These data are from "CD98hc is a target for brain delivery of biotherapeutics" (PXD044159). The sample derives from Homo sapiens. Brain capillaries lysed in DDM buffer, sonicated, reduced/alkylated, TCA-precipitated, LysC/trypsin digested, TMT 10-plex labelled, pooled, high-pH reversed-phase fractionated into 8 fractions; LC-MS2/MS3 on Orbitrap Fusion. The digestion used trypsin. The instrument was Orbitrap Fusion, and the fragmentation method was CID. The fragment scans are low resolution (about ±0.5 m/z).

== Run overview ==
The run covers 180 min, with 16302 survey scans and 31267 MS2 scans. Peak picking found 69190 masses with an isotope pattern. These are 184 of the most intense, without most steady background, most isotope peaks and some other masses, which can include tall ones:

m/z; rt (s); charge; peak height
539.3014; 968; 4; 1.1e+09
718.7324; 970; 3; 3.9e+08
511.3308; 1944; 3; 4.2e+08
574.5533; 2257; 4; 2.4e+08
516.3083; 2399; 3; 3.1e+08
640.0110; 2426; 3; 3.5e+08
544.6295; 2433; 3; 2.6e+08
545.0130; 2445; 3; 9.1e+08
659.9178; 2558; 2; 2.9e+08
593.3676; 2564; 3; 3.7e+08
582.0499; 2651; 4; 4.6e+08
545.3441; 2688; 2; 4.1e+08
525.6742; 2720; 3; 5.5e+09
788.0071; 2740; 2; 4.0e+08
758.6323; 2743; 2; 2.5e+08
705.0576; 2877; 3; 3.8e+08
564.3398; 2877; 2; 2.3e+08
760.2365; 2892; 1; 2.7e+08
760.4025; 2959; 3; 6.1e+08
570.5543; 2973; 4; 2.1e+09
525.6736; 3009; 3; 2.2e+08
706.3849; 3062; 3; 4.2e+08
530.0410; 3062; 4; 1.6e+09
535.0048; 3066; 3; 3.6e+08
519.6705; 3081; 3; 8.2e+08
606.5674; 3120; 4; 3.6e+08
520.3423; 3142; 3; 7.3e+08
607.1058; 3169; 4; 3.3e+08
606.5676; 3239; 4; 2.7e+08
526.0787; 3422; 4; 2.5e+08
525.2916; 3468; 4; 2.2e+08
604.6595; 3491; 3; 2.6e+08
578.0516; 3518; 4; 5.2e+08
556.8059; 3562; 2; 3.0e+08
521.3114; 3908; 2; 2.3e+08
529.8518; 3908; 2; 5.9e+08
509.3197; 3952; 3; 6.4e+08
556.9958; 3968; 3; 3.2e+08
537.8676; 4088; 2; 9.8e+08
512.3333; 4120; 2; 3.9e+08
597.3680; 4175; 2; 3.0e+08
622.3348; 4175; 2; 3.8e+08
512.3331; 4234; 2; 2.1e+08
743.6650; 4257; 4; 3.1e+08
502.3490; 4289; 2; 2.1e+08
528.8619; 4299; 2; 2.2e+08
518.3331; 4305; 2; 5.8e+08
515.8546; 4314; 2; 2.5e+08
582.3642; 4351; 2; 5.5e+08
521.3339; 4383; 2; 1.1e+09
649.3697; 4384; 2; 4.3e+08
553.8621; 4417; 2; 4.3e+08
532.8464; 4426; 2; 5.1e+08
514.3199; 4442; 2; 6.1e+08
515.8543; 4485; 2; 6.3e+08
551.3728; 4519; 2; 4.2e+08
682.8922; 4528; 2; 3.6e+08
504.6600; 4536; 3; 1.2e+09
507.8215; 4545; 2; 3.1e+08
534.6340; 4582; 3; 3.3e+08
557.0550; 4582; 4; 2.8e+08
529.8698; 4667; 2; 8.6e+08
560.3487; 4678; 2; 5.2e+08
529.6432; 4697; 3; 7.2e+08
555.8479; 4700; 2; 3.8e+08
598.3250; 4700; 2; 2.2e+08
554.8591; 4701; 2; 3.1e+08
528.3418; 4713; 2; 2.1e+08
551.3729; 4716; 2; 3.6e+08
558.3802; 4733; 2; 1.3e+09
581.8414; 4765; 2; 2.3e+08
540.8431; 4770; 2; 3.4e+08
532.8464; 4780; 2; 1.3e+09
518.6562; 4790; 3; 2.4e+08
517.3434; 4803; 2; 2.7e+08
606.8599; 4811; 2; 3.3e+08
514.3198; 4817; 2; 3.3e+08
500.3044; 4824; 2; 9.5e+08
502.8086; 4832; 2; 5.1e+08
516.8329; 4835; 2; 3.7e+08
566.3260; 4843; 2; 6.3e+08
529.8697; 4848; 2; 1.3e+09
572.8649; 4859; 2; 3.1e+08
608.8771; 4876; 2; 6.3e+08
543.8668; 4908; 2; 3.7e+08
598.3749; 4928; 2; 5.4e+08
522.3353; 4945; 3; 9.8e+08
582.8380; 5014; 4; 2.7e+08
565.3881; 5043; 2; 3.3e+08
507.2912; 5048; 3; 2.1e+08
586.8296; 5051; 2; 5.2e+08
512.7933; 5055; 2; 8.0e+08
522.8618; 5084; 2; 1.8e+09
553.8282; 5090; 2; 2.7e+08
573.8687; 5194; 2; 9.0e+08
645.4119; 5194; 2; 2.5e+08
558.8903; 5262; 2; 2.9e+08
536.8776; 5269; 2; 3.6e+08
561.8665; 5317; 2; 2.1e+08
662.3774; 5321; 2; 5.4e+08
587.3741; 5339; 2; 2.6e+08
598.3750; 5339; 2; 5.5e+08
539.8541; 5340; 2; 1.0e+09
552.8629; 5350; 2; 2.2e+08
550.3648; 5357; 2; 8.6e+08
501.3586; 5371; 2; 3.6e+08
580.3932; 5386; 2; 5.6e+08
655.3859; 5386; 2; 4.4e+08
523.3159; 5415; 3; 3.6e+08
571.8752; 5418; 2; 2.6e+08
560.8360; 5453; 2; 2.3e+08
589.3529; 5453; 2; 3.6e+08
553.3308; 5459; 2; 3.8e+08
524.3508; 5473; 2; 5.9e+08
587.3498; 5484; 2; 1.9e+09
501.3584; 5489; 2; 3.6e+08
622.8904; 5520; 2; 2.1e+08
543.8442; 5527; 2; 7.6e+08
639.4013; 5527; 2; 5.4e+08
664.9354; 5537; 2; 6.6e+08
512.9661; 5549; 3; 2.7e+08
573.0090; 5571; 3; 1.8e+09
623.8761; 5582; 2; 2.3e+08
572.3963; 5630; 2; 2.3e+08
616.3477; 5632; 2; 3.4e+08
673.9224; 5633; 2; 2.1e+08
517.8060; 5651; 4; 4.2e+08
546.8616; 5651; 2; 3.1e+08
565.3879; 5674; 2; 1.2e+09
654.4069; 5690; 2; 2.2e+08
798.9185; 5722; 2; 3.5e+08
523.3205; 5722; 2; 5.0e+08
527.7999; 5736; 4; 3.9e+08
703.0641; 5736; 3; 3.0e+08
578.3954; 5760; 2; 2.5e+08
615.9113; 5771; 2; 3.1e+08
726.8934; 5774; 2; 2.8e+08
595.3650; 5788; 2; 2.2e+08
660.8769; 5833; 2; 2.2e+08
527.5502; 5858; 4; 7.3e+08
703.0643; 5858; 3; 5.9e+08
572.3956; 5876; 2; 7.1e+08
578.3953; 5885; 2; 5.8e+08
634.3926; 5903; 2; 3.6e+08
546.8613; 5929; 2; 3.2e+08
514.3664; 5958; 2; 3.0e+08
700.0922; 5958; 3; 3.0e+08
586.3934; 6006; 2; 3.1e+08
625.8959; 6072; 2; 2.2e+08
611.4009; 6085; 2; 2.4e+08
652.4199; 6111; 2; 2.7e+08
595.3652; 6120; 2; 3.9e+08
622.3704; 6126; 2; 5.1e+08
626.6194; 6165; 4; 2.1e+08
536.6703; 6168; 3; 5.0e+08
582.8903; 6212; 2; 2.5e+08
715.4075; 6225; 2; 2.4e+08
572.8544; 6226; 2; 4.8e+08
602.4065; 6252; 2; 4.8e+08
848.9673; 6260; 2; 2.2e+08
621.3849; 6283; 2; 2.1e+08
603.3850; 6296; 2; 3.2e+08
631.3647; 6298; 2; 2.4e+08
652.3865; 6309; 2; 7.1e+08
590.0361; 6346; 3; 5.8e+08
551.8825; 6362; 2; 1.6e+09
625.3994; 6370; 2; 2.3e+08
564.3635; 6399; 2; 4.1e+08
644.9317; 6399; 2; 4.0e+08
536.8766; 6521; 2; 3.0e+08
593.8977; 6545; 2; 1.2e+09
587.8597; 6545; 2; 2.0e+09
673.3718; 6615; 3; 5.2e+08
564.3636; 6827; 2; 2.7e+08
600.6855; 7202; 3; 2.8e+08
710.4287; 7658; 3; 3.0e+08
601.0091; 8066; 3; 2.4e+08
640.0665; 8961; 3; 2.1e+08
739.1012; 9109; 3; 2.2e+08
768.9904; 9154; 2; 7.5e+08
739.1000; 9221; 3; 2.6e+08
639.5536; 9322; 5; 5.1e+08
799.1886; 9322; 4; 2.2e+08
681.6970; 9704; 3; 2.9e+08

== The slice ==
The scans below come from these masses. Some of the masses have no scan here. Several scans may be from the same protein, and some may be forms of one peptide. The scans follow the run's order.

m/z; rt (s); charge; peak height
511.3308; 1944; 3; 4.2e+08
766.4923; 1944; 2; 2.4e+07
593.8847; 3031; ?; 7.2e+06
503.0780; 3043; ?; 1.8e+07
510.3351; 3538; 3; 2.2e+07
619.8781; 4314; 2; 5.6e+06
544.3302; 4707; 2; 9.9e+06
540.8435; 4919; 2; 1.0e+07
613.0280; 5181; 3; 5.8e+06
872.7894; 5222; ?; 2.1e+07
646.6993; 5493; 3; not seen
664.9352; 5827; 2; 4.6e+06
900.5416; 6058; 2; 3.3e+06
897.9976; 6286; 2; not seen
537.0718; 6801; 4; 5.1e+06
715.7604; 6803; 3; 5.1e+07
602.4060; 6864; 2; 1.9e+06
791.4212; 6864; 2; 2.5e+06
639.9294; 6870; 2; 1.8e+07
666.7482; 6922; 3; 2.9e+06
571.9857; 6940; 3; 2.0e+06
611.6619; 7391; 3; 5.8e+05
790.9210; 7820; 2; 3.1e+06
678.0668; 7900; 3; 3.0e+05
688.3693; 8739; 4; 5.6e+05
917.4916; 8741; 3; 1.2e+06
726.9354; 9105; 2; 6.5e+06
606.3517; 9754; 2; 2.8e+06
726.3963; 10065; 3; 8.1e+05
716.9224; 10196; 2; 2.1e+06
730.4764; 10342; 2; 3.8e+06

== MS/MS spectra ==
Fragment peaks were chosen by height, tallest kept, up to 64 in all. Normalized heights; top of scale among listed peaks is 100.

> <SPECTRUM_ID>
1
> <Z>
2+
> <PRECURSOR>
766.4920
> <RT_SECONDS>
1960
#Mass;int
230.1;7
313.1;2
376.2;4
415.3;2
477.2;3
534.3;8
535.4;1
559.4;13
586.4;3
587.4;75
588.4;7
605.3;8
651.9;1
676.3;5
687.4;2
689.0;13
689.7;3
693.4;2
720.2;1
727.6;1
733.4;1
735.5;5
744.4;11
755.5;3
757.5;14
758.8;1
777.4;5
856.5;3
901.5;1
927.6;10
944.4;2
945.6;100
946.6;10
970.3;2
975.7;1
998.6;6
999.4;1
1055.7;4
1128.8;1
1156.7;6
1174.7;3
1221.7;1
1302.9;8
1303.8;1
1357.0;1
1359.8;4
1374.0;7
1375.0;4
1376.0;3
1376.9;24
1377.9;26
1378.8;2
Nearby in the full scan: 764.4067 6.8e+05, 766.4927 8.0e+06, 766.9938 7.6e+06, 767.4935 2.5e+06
Peaks accounted for:
mz,ion
376.2,y1
477.2,y2
534.3,y3
605.3,y4
676.3,y5
777.4,y6
945.6,y8
587.4,b1
755.5,b3
856.5,b4
927.6,b5
998.6,b6
1055.7,b7
1156.7,b8
559.4,a1
757.5,prec-H2O 2+
535.4,y3 13C
946.6,y8 13C
999.4,b6 13C
Ranking:
1) (+229.16)-K(+229.16)PATAAGTK(+229.16) (99%)
Source protein: Histone H1.3 (H1-3, P16402)

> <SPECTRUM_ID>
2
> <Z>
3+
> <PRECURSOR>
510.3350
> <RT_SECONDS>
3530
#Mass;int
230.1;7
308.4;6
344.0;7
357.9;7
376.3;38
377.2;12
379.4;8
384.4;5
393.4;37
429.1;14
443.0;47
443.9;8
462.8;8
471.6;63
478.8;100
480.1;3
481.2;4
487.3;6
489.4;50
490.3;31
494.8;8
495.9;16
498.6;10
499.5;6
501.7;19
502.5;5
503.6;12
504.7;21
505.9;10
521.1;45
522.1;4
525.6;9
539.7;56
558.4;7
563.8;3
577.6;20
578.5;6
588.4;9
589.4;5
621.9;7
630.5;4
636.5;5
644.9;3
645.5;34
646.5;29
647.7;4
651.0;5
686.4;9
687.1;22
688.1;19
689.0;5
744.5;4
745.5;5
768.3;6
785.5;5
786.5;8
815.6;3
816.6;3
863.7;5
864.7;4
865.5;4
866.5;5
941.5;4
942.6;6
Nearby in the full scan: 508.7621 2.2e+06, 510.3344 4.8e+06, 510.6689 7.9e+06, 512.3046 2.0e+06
Peaks accounted for:
mz,ion
376.3,y1
489.4,y2
588.4,y3
645.5,y4
744.5,y5
815.6,y6
785.5,b5
393.4,b5 2+
443.0,b6 2+
941.5,b7
471.6,b7 2+
521.1,b8 2+
577.6,b9 2+
686.4,a4
462.8,b7-NH3 2+ or b7-H2O 2+
504.7,prec-H2O 3+
377.2,y1 13C
Ranking:
1) (+229.16)-RQTVAVGVIK(+229.16) (99%)
Source protein: Elongation factor 1-alpha 1 (EEF1A1, P68104) (or a close relative)

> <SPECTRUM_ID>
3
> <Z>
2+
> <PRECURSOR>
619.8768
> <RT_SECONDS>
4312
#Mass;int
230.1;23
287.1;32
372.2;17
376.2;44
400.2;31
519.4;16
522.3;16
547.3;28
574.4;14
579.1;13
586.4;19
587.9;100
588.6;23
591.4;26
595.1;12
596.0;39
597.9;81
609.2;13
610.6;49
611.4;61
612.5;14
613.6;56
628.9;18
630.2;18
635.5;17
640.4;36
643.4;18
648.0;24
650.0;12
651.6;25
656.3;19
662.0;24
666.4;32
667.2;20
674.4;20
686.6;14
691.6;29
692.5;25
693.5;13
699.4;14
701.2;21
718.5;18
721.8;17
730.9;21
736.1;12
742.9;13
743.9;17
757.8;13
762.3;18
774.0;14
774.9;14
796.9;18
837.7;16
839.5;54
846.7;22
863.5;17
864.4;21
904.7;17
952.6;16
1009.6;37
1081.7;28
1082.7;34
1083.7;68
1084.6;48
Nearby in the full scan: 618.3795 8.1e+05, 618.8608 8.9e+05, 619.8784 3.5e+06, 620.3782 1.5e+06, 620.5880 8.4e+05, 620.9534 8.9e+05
Peaks accounted for:
mz,ion
376.2,y1
591.4,y3
839.5,y5
952.6,y6
287.1,b1
400.2,b2
547.3,b3
762.3,b5
863.5,b6
372.2,a2
519.4,a3
610.6,prec-H2O 2+
Ranking:
1) (+229.16)-GIFTNTK(+229.16) (99%)
Source protein: Fibrinogen alpha chain (FGA, P02671)

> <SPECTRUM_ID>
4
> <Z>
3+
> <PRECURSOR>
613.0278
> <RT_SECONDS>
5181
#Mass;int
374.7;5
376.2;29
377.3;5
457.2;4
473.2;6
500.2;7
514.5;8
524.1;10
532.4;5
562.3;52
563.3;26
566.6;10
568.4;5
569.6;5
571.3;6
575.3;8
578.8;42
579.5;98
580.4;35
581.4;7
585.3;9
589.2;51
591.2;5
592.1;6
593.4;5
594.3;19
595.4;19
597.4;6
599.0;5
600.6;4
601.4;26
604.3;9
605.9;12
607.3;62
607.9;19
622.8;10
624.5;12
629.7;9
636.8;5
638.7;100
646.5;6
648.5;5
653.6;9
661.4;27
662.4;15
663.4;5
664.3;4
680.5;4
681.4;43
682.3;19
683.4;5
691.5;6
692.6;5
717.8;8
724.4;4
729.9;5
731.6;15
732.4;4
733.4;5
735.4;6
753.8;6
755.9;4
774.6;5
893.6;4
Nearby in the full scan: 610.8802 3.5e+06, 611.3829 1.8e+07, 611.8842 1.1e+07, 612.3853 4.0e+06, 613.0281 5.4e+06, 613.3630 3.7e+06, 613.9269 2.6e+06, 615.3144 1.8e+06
Peaks accounted for:
mz,ion
376.2,y1
562.3,y2
661.4,y3
774.6,y4
578.8,y8 2+
622.8,y9 2+
457.2,b3
594.3,b4
681.4,b5
589.2,b10 2+
638.7,b11 2+
731.6,b12 2+
607.3,prec-H2O 3+
377.3,y1 13C
563.3,y2 13C
682.3,b5 13C
Ranking:
1) (+229.16)-GVAHSPPSTLVWK(+229.16) (99%)
Source protein: Lamin-B2 (LMNB2, Q03252)

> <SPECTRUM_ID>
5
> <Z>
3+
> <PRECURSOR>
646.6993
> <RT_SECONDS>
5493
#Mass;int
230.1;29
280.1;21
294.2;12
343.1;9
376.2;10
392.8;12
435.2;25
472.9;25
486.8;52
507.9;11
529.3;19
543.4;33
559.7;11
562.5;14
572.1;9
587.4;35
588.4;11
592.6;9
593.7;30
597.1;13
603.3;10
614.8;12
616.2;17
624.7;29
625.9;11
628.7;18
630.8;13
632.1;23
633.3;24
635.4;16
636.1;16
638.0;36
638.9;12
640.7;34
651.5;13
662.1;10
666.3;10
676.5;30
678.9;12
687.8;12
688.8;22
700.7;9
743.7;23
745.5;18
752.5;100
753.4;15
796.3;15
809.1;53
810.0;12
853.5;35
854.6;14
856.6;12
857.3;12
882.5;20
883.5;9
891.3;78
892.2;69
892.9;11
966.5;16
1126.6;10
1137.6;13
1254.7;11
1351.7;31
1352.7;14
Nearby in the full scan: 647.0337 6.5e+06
Peaks accounted for:
mz,ion
435.2,y3
651.5,y5
853.5,y7
966.5,y8
1126.6,y9
1254.7,y11
1351.7,y12
676.5,y12 2+
587.4,b1
294.2,b1 2+
486.8,b5 2+
543.4,b6 2+
593.7,b7 2+
687.8,b9 2+
809.1,b11 2+
882.5,b12 2+
635.4,b8-H2O 2+
678.9,b9-H2O 2+
743.7,b10-H2O 2+
752.5,y6 or b10 2+
640.7,prec-H2O 3+
588.4,b1 13C
854.6,y7 13C
1352.7,y12 13C
Ranking:
1) (+229.16)-K(+229.16)PGAC(+57.02)ITTSELFR (99%)
Source protein: P2X purinoceptor 7 (P2RX7, Q99572)

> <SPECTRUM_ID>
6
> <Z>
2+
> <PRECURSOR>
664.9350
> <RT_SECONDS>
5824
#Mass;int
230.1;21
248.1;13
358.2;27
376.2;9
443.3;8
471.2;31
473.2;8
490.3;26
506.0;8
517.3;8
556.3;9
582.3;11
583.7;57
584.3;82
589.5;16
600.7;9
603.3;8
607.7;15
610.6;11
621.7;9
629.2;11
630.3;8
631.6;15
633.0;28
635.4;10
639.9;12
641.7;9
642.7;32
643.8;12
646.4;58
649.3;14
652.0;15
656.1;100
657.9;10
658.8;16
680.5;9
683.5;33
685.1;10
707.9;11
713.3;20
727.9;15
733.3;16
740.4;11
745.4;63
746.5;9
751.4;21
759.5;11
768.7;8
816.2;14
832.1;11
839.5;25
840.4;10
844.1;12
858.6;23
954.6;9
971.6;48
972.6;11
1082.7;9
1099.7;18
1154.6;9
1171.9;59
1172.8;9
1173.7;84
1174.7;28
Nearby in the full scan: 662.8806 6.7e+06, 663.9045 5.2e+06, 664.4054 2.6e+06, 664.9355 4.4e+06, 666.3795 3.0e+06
Peaks accounted for:
mz,ion
376.2,y1
490.3,y2
589.5,y3
646.4,y4
745.4,y5
858.6,y6
971.6,y7
358.2,b1
471.2,b2
584.3,b3
683.5,b4
740.4,b5
839.5,b6
473.2,y2-NH3
954.6,y7-NH3
443.3,a2
556.3,a3
656.1,prec-H2O 2+
746.5,y5 13C
840.4,b6 13C
972.6,y7 13C
Ranking:
1) (+229.16)-QLIVGVNK(+229.16) (90%)
2) (+229.16)-QILVGVNK(+229.16) (10%)
The I/L forms fit the peaks equally well.
Source protein: Elongation factor 1-alpha 1 (EEF1A1, P68104) (or a close relative)

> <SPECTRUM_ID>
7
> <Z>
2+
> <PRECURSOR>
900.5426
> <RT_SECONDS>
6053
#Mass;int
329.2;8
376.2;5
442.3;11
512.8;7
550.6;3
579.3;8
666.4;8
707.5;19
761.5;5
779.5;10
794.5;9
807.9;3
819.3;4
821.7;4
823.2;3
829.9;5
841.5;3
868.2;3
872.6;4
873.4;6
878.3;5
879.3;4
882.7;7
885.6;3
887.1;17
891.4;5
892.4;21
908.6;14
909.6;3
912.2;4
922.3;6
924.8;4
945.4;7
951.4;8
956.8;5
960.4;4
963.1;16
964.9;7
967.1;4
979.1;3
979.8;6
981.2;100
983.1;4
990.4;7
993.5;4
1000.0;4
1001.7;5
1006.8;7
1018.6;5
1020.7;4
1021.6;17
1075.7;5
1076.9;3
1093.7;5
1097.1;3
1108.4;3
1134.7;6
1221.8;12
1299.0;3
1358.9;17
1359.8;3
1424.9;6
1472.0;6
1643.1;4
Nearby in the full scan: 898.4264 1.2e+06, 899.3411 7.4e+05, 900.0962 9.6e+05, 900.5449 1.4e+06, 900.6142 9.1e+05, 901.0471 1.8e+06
Peaks accounted for:
mz,ion
376.2,y1
707.5,y4
794.5,y5
908.6,y6
1021.6,y7
1134.7,y8
1221.8,y9
1358.9,y10
1472.0,y11
329.2,b1
442.3,b2
579.3,b3
666.4,b4
779.5,b5
1006.8,b7
1093.7,b8
1424.9,b11
761.5,b5-H2O
1075.7,b8-H2O
909.6,y6 13C
1076.9,b8-H2O 13C
1359.8,y10 13C
Ranking:
1) (+229.16)-VIHSILNSPYAK(+229.16) (99%)
Source protein: Tubulin gamma-2 chain (TUBG2, Q9NRH3) (or a close relative)

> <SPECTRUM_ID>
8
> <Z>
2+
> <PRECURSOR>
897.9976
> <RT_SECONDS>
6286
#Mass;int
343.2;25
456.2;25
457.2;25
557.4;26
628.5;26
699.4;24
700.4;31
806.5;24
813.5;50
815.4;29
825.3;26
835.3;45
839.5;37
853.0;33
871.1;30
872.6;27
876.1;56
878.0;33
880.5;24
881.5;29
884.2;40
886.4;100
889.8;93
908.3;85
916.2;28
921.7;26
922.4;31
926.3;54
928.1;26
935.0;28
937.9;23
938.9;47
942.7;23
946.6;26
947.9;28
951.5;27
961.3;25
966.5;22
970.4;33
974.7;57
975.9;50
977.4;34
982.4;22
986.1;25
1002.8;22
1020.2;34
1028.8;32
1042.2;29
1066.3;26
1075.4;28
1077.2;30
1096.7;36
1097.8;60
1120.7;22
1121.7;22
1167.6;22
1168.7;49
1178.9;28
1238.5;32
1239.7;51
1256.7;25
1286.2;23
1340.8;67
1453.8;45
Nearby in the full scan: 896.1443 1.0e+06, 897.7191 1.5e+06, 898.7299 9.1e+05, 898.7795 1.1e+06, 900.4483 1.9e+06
Peaks accounted for:
mz,ion
835.3,y5
982.4,y6
1096.7,y7
1167.6,y8
1238.5,y9
343.2,b1
456.2,b2
557.4,b3
628.5,b4
699.4,b5
813.5,b6
1120.7,b8
889.8,prec-NH3 2+
Ranking:
1) (+229.16)-LITAANFC(+57.02)QNGK(+229.16) (99%)
Source protein: WD repeat-containing protein 44 (WDR44, Q5JSH3)

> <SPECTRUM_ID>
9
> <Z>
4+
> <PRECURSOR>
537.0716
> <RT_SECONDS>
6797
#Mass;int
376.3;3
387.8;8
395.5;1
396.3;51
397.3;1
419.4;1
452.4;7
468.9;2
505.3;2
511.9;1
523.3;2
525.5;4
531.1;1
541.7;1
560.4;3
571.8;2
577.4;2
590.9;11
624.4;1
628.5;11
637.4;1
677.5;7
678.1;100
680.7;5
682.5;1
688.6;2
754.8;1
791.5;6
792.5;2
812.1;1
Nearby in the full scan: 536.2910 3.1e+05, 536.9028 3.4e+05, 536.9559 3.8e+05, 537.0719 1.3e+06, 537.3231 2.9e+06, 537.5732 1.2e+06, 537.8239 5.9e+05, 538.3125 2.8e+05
Peaks accounted for:
mz,ion
376.3,y1
791.5,y5
396.3,y5 2+
628.5,b7 2+
678.1,b8 2+
677.5,y4-NH3
590.9,y12 3+ or b12 3+
792.5,y5 13C
Ranking:
1) (+229.16)-M(+15.99)K(+229.16)PVPDLVPGNFK(+229.16) (99%)
Source protein: Fibrinogen alpha chain (FGA, P02671)

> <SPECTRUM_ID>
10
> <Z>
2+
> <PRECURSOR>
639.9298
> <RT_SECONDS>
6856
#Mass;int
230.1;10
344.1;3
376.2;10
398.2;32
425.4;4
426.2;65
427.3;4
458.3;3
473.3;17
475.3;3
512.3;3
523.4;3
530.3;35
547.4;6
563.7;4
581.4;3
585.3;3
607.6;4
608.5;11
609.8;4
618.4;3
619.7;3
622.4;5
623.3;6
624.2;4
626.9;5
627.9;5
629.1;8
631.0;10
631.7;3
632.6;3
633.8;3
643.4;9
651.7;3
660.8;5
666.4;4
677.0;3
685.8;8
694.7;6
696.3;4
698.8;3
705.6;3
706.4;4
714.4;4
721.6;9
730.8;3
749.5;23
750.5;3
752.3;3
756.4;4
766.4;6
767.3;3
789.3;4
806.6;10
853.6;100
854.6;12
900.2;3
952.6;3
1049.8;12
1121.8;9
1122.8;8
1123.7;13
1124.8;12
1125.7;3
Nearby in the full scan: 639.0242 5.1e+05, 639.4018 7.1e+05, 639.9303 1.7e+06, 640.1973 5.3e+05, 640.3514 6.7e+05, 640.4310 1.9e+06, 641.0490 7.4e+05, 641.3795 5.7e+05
Peaks accounted for:
mz,ion
376.2,y1
473.3,y2
530.3,y3
643.4,y4
756.4,y5
853.6,y6
952.6,y7
426.2,b2
523.4,b3
749.5,b5
806.6,b6
512.3,y3-H2O
618.4,b4-H2O
398.2,a2
721.6,a5
631.0,prec-H2O 2+
750.5,b5 13C
854.6,y6 13C
Ranking:
1) (+229.16)-PVPLIGPK(+229.16) (99%)
Source protein: Saccharopine dehydrogenase-like oxidoreductase (SCCPDH, Q8NBX0)

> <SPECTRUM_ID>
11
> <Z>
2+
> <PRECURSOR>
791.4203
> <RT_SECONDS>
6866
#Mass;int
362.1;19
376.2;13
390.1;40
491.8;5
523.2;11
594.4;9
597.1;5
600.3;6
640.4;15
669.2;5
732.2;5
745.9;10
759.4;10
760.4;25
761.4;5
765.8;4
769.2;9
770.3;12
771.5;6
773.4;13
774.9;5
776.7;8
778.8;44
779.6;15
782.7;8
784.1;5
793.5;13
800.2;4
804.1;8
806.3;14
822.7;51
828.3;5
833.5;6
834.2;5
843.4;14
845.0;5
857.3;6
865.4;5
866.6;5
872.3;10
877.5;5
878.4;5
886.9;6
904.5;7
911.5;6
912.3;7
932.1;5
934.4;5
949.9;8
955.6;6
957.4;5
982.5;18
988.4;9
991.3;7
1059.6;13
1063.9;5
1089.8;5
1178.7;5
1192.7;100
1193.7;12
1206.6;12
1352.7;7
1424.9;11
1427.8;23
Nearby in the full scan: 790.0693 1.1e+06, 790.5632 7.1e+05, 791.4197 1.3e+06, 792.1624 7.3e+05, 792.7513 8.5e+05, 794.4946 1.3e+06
Peaks accounted for:
mz,ion
376.2,y1
523.2,y2
594.4,y3
822.7,y5
982.5,y6
491.8,y6 2+
1192.7,y8
390.1,b1
600.3,b3
760.4,b4
857.3,b5
988.4,b6
1059.6,b7
1206.6,b8
362.1,a1
761.4,b4 13C
1193.7,y8 13C
Ranking:
1) (+229.16)-C(+57.02)PIC(+57.02)PMAFK(+229.16) (99%)
Source protein: Zinc finger protein 687 (ZNF687, Q8N1G0) (or a close relative)

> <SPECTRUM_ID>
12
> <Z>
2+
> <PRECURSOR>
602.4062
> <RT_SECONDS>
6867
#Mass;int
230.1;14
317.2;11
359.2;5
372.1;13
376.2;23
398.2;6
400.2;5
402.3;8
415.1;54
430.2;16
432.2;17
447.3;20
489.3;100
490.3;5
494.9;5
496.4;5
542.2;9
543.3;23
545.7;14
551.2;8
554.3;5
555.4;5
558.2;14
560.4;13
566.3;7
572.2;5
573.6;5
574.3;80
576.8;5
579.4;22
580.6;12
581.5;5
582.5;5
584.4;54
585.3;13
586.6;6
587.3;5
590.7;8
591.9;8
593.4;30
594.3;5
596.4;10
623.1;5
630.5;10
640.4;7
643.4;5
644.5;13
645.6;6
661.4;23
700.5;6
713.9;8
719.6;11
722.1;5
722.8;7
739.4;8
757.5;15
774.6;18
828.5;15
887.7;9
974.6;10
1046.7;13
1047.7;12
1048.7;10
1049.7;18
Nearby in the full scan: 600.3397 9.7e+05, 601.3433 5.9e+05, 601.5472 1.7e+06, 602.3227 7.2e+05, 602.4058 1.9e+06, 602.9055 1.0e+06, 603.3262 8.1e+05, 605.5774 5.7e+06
Peaks accounted for:
mz,ion
376.2,y1
447.3,y2
560.4,y3
661.4,y4
774.6,y5
887.7,y6
317.2,b1
430.2,b2
543.3,b3
644.5,b4
757.5,b5
828.5,b6
359.2,y1-NH3
643.4,y4-H2O
739.4,b5-H2O
402.3,a2
593.4,prec-H2O 2+
645.6,b4 13C
Ranking:
1) (+229.16)-SILTLAK(+229.16) (99%)
Source protein: Serine/threonine-protein kinase SMG1 (SMG1, Q96Q15)

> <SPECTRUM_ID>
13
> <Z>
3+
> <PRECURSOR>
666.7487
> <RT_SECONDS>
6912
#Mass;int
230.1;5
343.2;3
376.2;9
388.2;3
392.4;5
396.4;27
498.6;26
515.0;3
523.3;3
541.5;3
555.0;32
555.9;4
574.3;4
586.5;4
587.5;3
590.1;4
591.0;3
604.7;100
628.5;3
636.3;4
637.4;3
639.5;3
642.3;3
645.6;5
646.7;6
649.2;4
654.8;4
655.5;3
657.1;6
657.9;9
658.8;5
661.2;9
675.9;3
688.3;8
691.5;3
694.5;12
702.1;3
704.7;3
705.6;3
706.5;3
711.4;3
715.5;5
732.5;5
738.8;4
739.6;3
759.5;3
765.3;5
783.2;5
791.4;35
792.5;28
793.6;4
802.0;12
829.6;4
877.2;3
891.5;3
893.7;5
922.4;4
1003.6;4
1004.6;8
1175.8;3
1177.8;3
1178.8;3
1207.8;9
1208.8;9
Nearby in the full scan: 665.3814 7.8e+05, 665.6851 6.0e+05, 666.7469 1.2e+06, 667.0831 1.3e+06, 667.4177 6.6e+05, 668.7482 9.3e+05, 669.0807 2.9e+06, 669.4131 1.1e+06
Against scan 9, the neutral mass is about 147.03 Da lighter. Shared peaks include scan 9's y1, y5 and y5 2+. Moved by the same mass, divided by the ion's charge: scan 9's b7 2+ to 555.0 (b6 2+ here), b8 2+ to 604.7 (b7 2+ here).
Peaks accounted for:
mz,ion
376.2,y1
523.3,y2
694.5,y4
791.4,y5
396.4,y5 2+
1003.6,y7
657.9,y10 2+
498.6,b5 2+
555.0,b6 2+
1207.8,b7
604.7,b7 2+
1208.8,b7 13C
Ranking:
1) (+229.16)-K(+229.16)PVPDLVPGNFK(+229.16) (99%)
Source protein: Fibrinogen alpha chain (FGA, P02671)

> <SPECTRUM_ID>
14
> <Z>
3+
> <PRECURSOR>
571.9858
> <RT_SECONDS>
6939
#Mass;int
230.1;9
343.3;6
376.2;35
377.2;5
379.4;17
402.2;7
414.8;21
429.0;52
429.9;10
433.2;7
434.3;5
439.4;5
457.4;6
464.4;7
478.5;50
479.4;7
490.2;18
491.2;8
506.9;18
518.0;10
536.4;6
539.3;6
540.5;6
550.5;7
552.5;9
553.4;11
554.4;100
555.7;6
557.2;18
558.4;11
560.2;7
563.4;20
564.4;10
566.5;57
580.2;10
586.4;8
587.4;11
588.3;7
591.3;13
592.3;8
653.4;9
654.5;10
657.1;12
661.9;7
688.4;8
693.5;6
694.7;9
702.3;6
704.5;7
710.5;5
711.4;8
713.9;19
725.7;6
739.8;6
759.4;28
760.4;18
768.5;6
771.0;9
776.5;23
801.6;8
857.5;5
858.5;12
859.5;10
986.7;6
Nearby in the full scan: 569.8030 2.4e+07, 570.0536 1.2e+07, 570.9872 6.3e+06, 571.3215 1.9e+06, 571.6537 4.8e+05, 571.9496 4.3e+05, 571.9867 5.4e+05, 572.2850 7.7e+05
Peaks accounted for:
mz,ion
402.2,y3
702.3,y5
759.4,y6
858.5,y7
587.4,b3
379.4,b5 2+
429.0,b6 2+
478.5,b7 2+
506.9,b8 2+
657.1,b10 2+
713.9,b11 2+
760.4,y6 13C
Ranking:
1) (+229.16)-HYGLGVVGNWLNR (98%)
Source protein: Inactive rhomboid protein 2 (RHBDF2, Q6PJF5)

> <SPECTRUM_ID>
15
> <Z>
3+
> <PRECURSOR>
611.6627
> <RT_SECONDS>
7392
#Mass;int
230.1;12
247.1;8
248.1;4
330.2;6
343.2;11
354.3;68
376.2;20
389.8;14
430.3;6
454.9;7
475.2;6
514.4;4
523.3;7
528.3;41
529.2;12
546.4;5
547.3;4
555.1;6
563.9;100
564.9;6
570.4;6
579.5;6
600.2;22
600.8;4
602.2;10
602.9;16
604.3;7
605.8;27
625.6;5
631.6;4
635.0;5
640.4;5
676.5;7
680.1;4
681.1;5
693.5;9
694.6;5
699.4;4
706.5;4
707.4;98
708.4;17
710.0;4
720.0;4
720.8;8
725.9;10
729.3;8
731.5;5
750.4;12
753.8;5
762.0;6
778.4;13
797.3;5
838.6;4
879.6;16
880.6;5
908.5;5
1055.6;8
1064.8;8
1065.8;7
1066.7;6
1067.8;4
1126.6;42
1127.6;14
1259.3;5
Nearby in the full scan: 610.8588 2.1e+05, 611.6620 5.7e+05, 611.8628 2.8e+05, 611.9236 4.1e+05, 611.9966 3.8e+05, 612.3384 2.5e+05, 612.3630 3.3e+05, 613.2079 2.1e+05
Peaks accounted for:
mz,ion
376.2,y1
523.3,y2
707.4,y4
354.3,y4 2+
778.4,y5
389.8,y5 2+
343.2,b1
908.5,b5
1055.6,b6
528.3,b6 2+
1126.6,b7
563.9,b7 2+
729.3,b10 2+
605.8,prec-H2O 3+
708.4,y4 13C
1127.6,b7 13C
Ranking:
1) (+229.16)-LYC(+57.02)QNFAPSFK(+229.16) (99%)
Source protein: Nucleus accumbens-associated protein 2 (NACC2, Q96BF6)

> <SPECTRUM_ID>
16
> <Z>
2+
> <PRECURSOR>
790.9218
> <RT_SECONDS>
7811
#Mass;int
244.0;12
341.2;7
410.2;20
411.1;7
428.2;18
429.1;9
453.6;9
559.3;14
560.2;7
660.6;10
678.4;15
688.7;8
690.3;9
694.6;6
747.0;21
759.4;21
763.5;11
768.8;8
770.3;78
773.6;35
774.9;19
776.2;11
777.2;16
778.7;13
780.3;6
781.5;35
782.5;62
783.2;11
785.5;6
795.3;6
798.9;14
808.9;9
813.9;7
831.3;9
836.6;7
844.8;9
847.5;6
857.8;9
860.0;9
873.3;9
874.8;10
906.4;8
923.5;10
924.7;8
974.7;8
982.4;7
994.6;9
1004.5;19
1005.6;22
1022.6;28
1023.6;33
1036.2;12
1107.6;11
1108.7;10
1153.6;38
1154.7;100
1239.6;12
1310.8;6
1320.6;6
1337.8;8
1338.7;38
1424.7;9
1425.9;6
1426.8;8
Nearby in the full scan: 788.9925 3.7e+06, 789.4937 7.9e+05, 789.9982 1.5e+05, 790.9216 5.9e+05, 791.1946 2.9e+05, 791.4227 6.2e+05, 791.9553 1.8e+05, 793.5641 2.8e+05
Peaks accounted for: none
Ranking: unassigned

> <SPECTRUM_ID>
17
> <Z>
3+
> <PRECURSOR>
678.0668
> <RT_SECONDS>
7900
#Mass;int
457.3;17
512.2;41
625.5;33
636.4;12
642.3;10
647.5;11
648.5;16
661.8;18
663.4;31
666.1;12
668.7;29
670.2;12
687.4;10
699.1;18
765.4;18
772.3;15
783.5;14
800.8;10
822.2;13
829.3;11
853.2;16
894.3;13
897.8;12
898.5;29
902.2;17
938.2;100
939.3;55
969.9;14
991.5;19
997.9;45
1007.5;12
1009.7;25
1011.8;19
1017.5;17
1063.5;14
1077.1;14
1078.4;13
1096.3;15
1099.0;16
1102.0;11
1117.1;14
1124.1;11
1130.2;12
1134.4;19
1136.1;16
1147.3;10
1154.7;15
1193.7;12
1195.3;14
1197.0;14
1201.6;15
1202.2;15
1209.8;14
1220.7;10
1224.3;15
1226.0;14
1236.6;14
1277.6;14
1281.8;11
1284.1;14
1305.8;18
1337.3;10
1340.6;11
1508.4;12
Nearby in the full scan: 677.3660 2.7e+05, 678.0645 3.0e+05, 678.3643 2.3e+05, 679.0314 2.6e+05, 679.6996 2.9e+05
Peaks accounted for:
mz,ion
636.4,y3
783.5,y4
1009.7,y6
822.2,y9 2+
512.2,b4 2+
625.5,b6 2+
699.1,b7 2+
772.3,b8 2+
829.3,b9 2+
765.4,y8 2+ or y4-H2O
Ranking:
1) (+229.16)-C(+57.02)IYK(+229.16)PEFFIK(+229.16) (99%)
Source protein: Transmembrane 6 superfamily member 1 (TM6SF1, Q9BZW5)

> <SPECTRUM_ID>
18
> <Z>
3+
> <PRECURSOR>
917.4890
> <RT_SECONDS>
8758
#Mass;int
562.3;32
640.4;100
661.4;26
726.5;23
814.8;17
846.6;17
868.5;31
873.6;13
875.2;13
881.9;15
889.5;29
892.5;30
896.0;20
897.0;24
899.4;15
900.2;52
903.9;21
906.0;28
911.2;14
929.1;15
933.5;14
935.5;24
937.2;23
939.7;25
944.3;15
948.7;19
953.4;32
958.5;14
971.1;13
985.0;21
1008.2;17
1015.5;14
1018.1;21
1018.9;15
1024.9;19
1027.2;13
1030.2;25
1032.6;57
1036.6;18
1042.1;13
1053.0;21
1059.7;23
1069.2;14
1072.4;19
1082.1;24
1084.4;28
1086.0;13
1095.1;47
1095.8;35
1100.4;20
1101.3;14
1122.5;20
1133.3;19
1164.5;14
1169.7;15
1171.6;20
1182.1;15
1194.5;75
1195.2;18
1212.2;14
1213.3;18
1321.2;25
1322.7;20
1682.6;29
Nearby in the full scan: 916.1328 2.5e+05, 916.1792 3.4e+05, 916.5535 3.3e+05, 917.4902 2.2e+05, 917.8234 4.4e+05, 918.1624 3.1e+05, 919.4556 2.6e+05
Relative to scan 4, this peptide measures about 913.38 Da heavier. Recurring here: that scan's y2 and y3. Moved by the same mass, divided by the ion's charge: that scan's b11 2+ to 1095.1 (b23 2+ here).
Peaks accounted for:
mz,ion
562.3,y2
661.4,y3
1059.7,y7
726.5,y11 2+
868.5,y15 2+
903.9,y16 2+
939.7,y17 2+
1032.6,y18 2+
1082.1,y19 2+
1182.1,y21 2+
1015.5,b10
1072.4,b11
846.6,b18 2+
1095.1,b23 2+
1036.6,b22-H2O 2+
Ranking:
1) AGQMVTVWAAGAGVAHSPPSTLVWK(+229.16) (99%)
Source protein: Lamin-B2 (LMNB2, Q03252)

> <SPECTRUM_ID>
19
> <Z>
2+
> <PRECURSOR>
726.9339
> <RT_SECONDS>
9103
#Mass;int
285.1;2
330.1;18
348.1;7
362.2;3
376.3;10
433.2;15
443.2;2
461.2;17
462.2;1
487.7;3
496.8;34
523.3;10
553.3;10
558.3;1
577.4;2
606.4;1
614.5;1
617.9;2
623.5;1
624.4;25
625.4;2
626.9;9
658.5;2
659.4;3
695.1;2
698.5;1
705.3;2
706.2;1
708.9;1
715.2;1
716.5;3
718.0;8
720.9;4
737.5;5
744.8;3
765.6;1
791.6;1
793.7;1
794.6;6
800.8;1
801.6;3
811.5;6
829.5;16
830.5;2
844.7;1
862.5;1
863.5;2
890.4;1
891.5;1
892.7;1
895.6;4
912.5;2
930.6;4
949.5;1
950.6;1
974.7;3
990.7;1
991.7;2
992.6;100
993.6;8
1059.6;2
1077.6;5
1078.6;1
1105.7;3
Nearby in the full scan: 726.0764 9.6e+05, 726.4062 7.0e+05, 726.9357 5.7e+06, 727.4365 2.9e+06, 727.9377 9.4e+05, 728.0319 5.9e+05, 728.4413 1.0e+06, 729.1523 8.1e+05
Peaks accounted for:
mz,ion
376.3,y1
523.3,y2
624.4,y3
737.5,y4
794.6,y5
895.6,y6
992.6,y7
496.8,y7 2+
1105.7,y8
553.3,y8 2+
626.9,y9 2+
348.1,b3
461.2,b4
659.4,b6
716.5,b7
829.5,b8
930.6,b9
1077.6,b10
974.7,y7-H2O
330.1,b3-H2O
443.2,b4-H2O
811.5,b8-H2O
1059.6,b10-H2O
433.2,a4
801.6,a8
718.0,prec-H2O 2+
462.2,b4 13C
625.4,y3 13C
830.5,b8 13C
993.6,y7 13C
1078.6,b10 13C
Ranking:
1) VTFLPTGITFK(+229.16) (99%)
Source protein: Junctional adhesion molecule A (F11R, Q9Y624)

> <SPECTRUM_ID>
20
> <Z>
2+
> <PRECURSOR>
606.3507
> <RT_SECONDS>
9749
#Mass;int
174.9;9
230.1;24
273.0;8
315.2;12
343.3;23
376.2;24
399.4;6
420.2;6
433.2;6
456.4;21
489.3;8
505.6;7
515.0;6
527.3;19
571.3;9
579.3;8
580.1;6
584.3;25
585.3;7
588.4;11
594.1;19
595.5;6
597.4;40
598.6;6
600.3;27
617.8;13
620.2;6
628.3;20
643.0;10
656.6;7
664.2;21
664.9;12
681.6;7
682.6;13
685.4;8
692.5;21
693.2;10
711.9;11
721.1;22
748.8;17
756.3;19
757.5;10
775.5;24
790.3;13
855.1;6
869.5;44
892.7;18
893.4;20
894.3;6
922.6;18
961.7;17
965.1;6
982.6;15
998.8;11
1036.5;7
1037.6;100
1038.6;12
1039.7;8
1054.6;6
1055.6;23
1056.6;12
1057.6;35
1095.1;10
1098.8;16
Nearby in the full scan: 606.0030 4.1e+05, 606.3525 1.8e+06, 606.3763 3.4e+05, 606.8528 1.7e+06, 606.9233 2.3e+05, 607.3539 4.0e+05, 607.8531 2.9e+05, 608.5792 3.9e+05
Peaks accounted for:
mz,ion
584.3,y4
685.4,y5
756.3,y6
869.5,y7
343.3,b1
456.4,b2
527.3,b3
628.3,b4
775.5,b5
922.6,b6
1037.6,b7
420.2,y3-NH3
315.2,a1
597.4,prec-H2O 2+
585.3,y4 13C
1038.6,b7 13C
Ranking:
1) (+229.16)-LLATFFDR (99%)
Source protein: Nucleus accumbens-associated protein 2 (NACC2, Q96BF6)

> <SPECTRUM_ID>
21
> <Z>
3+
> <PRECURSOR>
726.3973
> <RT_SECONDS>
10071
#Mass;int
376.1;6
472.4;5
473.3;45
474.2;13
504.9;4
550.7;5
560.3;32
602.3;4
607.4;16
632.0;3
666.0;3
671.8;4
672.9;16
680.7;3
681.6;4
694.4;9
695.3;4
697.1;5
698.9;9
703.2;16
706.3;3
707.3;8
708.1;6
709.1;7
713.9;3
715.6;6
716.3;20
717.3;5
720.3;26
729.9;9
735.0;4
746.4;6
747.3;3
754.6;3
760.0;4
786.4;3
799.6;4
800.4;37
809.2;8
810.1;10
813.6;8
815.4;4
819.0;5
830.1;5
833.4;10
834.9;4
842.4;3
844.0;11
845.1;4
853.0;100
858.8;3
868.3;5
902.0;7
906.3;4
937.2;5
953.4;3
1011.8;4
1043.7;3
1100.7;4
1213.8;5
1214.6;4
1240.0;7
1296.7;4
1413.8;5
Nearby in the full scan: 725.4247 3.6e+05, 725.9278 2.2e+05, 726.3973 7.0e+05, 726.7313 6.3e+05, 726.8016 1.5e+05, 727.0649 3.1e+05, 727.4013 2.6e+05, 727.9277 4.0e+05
Peaks accounted for:
mz,ion
376.1,y1
473.3,y2
560.3,y3
746.4,y4
833.4,y5
786.4,b5
1043.7,b7
1100.7,b8
1213.8,b9
607.4,b9 2+
672.9,b10 2+
716.3,b11 2+
809.2,b12 2+
853.0,b13 2+
815.4,y5-H2O
707.3,b11-H2O 2+
800.4,b12-H2O 2+
844.0,b13-H2O 2+
720.3,prec-H2O 3+
474.2,y2 13C
747.3,y4 13C
Ranking:
1) (+229.16)-QLPAFQEGIMSWSPK(+229.16) (99%)
Source protein: Bromodomain adjacent to zinc finger domain protein 2A (BAZ2A, Q9UIF9)

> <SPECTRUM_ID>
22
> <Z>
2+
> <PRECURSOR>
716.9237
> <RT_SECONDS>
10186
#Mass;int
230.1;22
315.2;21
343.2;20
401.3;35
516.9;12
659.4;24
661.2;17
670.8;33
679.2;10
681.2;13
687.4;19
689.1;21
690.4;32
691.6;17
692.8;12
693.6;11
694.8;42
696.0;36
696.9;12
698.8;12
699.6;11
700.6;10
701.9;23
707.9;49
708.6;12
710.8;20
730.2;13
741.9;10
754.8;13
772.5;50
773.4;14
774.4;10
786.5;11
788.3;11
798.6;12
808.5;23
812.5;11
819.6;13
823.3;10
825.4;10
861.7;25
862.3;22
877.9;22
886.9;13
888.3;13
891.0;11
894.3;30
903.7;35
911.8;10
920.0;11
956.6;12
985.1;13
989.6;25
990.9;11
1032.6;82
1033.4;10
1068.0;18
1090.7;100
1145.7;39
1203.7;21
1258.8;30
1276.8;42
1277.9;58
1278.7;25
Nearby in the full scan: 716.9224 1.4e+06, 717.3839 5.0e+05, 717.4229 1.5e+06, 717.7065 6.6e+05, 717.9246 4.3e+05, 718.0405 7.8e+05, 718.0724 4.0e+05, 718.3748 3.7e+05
Peaks accounted for:
mz,ion
401.3,y3
774.4,y6
989.6,y8
1090.7,y9
343.2,b1
659.4,b4
772.5,b5
903.7,b6
1032.6,b7
1145.7,b8
1258.8,b9
315.2,a1
707.9,prec-H2O 2+
773.4,b5 13C
1033.4,b7 13C
Ranking:
1) (+229.16)-LTTNIMEILR (99%)
Source protein: Fibrinogen alpha chain (FGA, P02671)

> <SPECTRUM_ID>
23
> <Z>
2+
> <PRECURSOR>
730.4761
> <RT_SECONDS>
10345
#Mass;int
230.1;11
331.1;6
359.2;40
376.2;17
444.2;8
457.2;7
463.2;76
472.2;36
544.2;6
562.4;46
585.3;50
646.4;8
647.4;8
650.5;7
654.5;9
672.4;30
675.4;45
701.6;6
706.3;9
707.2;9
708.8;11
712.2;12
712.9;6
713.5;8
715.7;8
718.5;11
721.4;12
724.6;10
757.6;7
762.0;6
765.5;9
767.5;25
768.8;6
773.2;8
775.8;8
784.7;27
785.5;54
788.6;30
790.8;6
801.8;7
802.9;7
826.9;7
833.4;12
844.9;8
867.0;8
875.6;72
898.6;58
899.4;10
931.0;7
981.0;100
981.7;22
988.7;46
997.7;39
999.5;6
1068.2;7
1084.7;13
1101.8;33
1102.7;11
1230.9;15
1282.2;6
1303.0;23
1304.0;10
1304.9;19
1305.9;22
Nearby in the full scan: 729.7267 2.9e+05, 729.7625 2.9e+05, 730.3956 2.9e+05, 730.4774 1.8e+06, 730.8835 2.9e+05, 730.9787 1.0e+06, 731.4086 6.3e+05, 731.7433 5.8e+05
Peaks accounted for:
mz,ion
376.2,y1
463.2,y2
562.4,y3
675.4,y4
788.6,y5
875.6,y6
988.7,y7
1101.8,y8
359.2,b1
472.2,b2
585.3,b3
672.4,b4
785.5,b5
898.6,b6
997.7,b7
654.5,b4-H2O
767.5,b5-H2O
331.1,a1
444.2,a2
1084.7,b8 or y8-NH3
721.4,prec-H2O 2+
899.4,b6 13C
1102.7,y8 13C
Ranking:
1) (+229.16)-EIISLLVSK(+229.16) (99%)
Source protein: Calcium-dependent secretion activator 2 (CADPS2, Q86UW7)

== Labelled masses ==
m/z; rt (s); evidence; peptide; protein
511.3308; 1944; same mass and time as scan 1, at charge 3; (+229.16)-K(+229.16)PATAAGTK(+229.16); H1-3
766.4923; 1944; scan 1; (+229.16)-K(+229.16)PATAAGTK(+229.16); H1-3
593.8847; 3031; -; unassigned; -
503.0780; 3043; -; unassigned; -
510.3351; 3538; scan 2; (+229.16)-RQTVAVGVIK(+229.16); EEF1A1 (or a close relative)
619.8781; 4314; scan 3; (+229.16)-GIFTNTK(+229.16); FGA
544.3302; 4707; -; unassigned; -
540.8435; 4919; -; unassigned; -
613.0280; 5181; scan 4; (+229.16)-GVAHSPPSTLVWK(+229.16); LMNB2
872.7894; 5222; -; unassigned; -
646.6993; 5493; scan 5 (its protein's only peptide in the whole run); (+229.16)-K(+229.16)PGAC(+57.02)ITTSELFR; P2RX7 (rests on one peptide)
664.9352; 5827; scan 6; (+229.16)-QLIVGVNK(+229.16); EEF1A1 (or a close relative)
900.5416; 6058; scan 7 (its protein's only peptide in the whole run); (+229.16)-VIHSILNSPYAK(+229.16); TUBG2 (or a close relative) (rests on one peptide)
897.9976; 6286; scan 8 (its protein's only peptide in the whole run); (+229.16)-LITAANFC(+57.02)QNGK(+229.16); WDR44 (rests on one peptide)
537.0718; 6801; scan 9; (+229.16)-M(+15.99)K(+229.16)PVPDLVPGNFK(+229.16); FGA
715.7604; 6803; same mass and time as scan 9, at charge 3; (+229.16)-M(+15.99)K(+229.16)PVPDLVPGNFK(+229.16); FGA
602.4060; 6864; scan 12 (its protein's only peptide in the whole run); (+229.16)-SILTLAK(+229.16); SMG1 (rests on one peptide)
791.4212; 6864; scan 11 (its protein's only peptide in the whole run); (+229.16)-C(+57.02)PIC(+57.02)PMAFK(+229.16); ZNF687 (or a close relative) (rests on one peptide)
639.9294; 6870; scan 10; (+229.16)-PVPLIGPK(+229.16); SCCPDH
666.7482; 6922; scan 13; (+229.16)-K(+229.16)PVPDLVPGNFK(+229.16); FGA
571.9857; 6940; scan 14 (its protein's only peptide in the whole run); (+229.16)-HYGLGVVGNWLNR; RHBDF2 (rests on one peptide)
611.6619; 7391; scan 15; (+229.16)-LYC(+57.02)QNFAPSFK(+229.16); NACC2
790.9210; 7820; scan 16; unassigned; -
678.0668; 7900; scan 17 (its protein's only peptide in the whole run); (+229.16)-C(+57.02)IYK(+229.16)PEFFIK(+229.16); TM6SF1 (rests on one peptide)
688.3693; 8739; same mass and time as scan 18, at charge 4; AGQMVTVWAAGAGVAHSPPSTLVWK(+229.16); LMNB2
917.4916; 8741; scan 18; AGQMVTVWAAGAGVAHSPPSTLVWK(+229.16); LMNB2
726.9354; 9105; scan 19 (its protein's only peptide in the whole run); VTFLPTGITFK(+229.16); F11R (rests on one peptide)
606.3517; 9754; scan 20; (+229.16)-LLATFFDR; NACC2
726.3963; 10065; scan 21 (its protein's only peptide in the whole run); (+229.16)-QLPAFQEGIMSWSPK(+229.16); BAZ2A (rests on one peptide)
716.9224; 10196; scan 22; (+229.16)-LTTNIMEILR; FGA
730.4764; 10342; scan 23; (+229.16)-EIISLLVSK(+229.16); CADPS2

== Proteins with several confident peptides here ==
- Scans 2 and 6: 2 peptides of Elongation factor 1-alpha 1 (EEF1A1, P68104). These scans cover residues 147-154 and 430-439 of its 462 residues. Each could also come from a close relative.
- Scans 3, 9, 13 and 22: 4 peptides of Fibrinogen alpha chain (FGA, P02671). These scans cover residues 105-114, 226-238 and 552-558 of its 866 residues.
- Scans 4 and 18: 2 peptides of Lamin-B2 (LMNB2, Q03252). These scans cover residues 525-549 of its 620 residues.
- Scans 15 and 20: 2 peptides of Nucleus accumbens-associated protein 2 (NACC2, Q96BF6). These scans cover residues 379-386 and 419-429 of its 587 residues.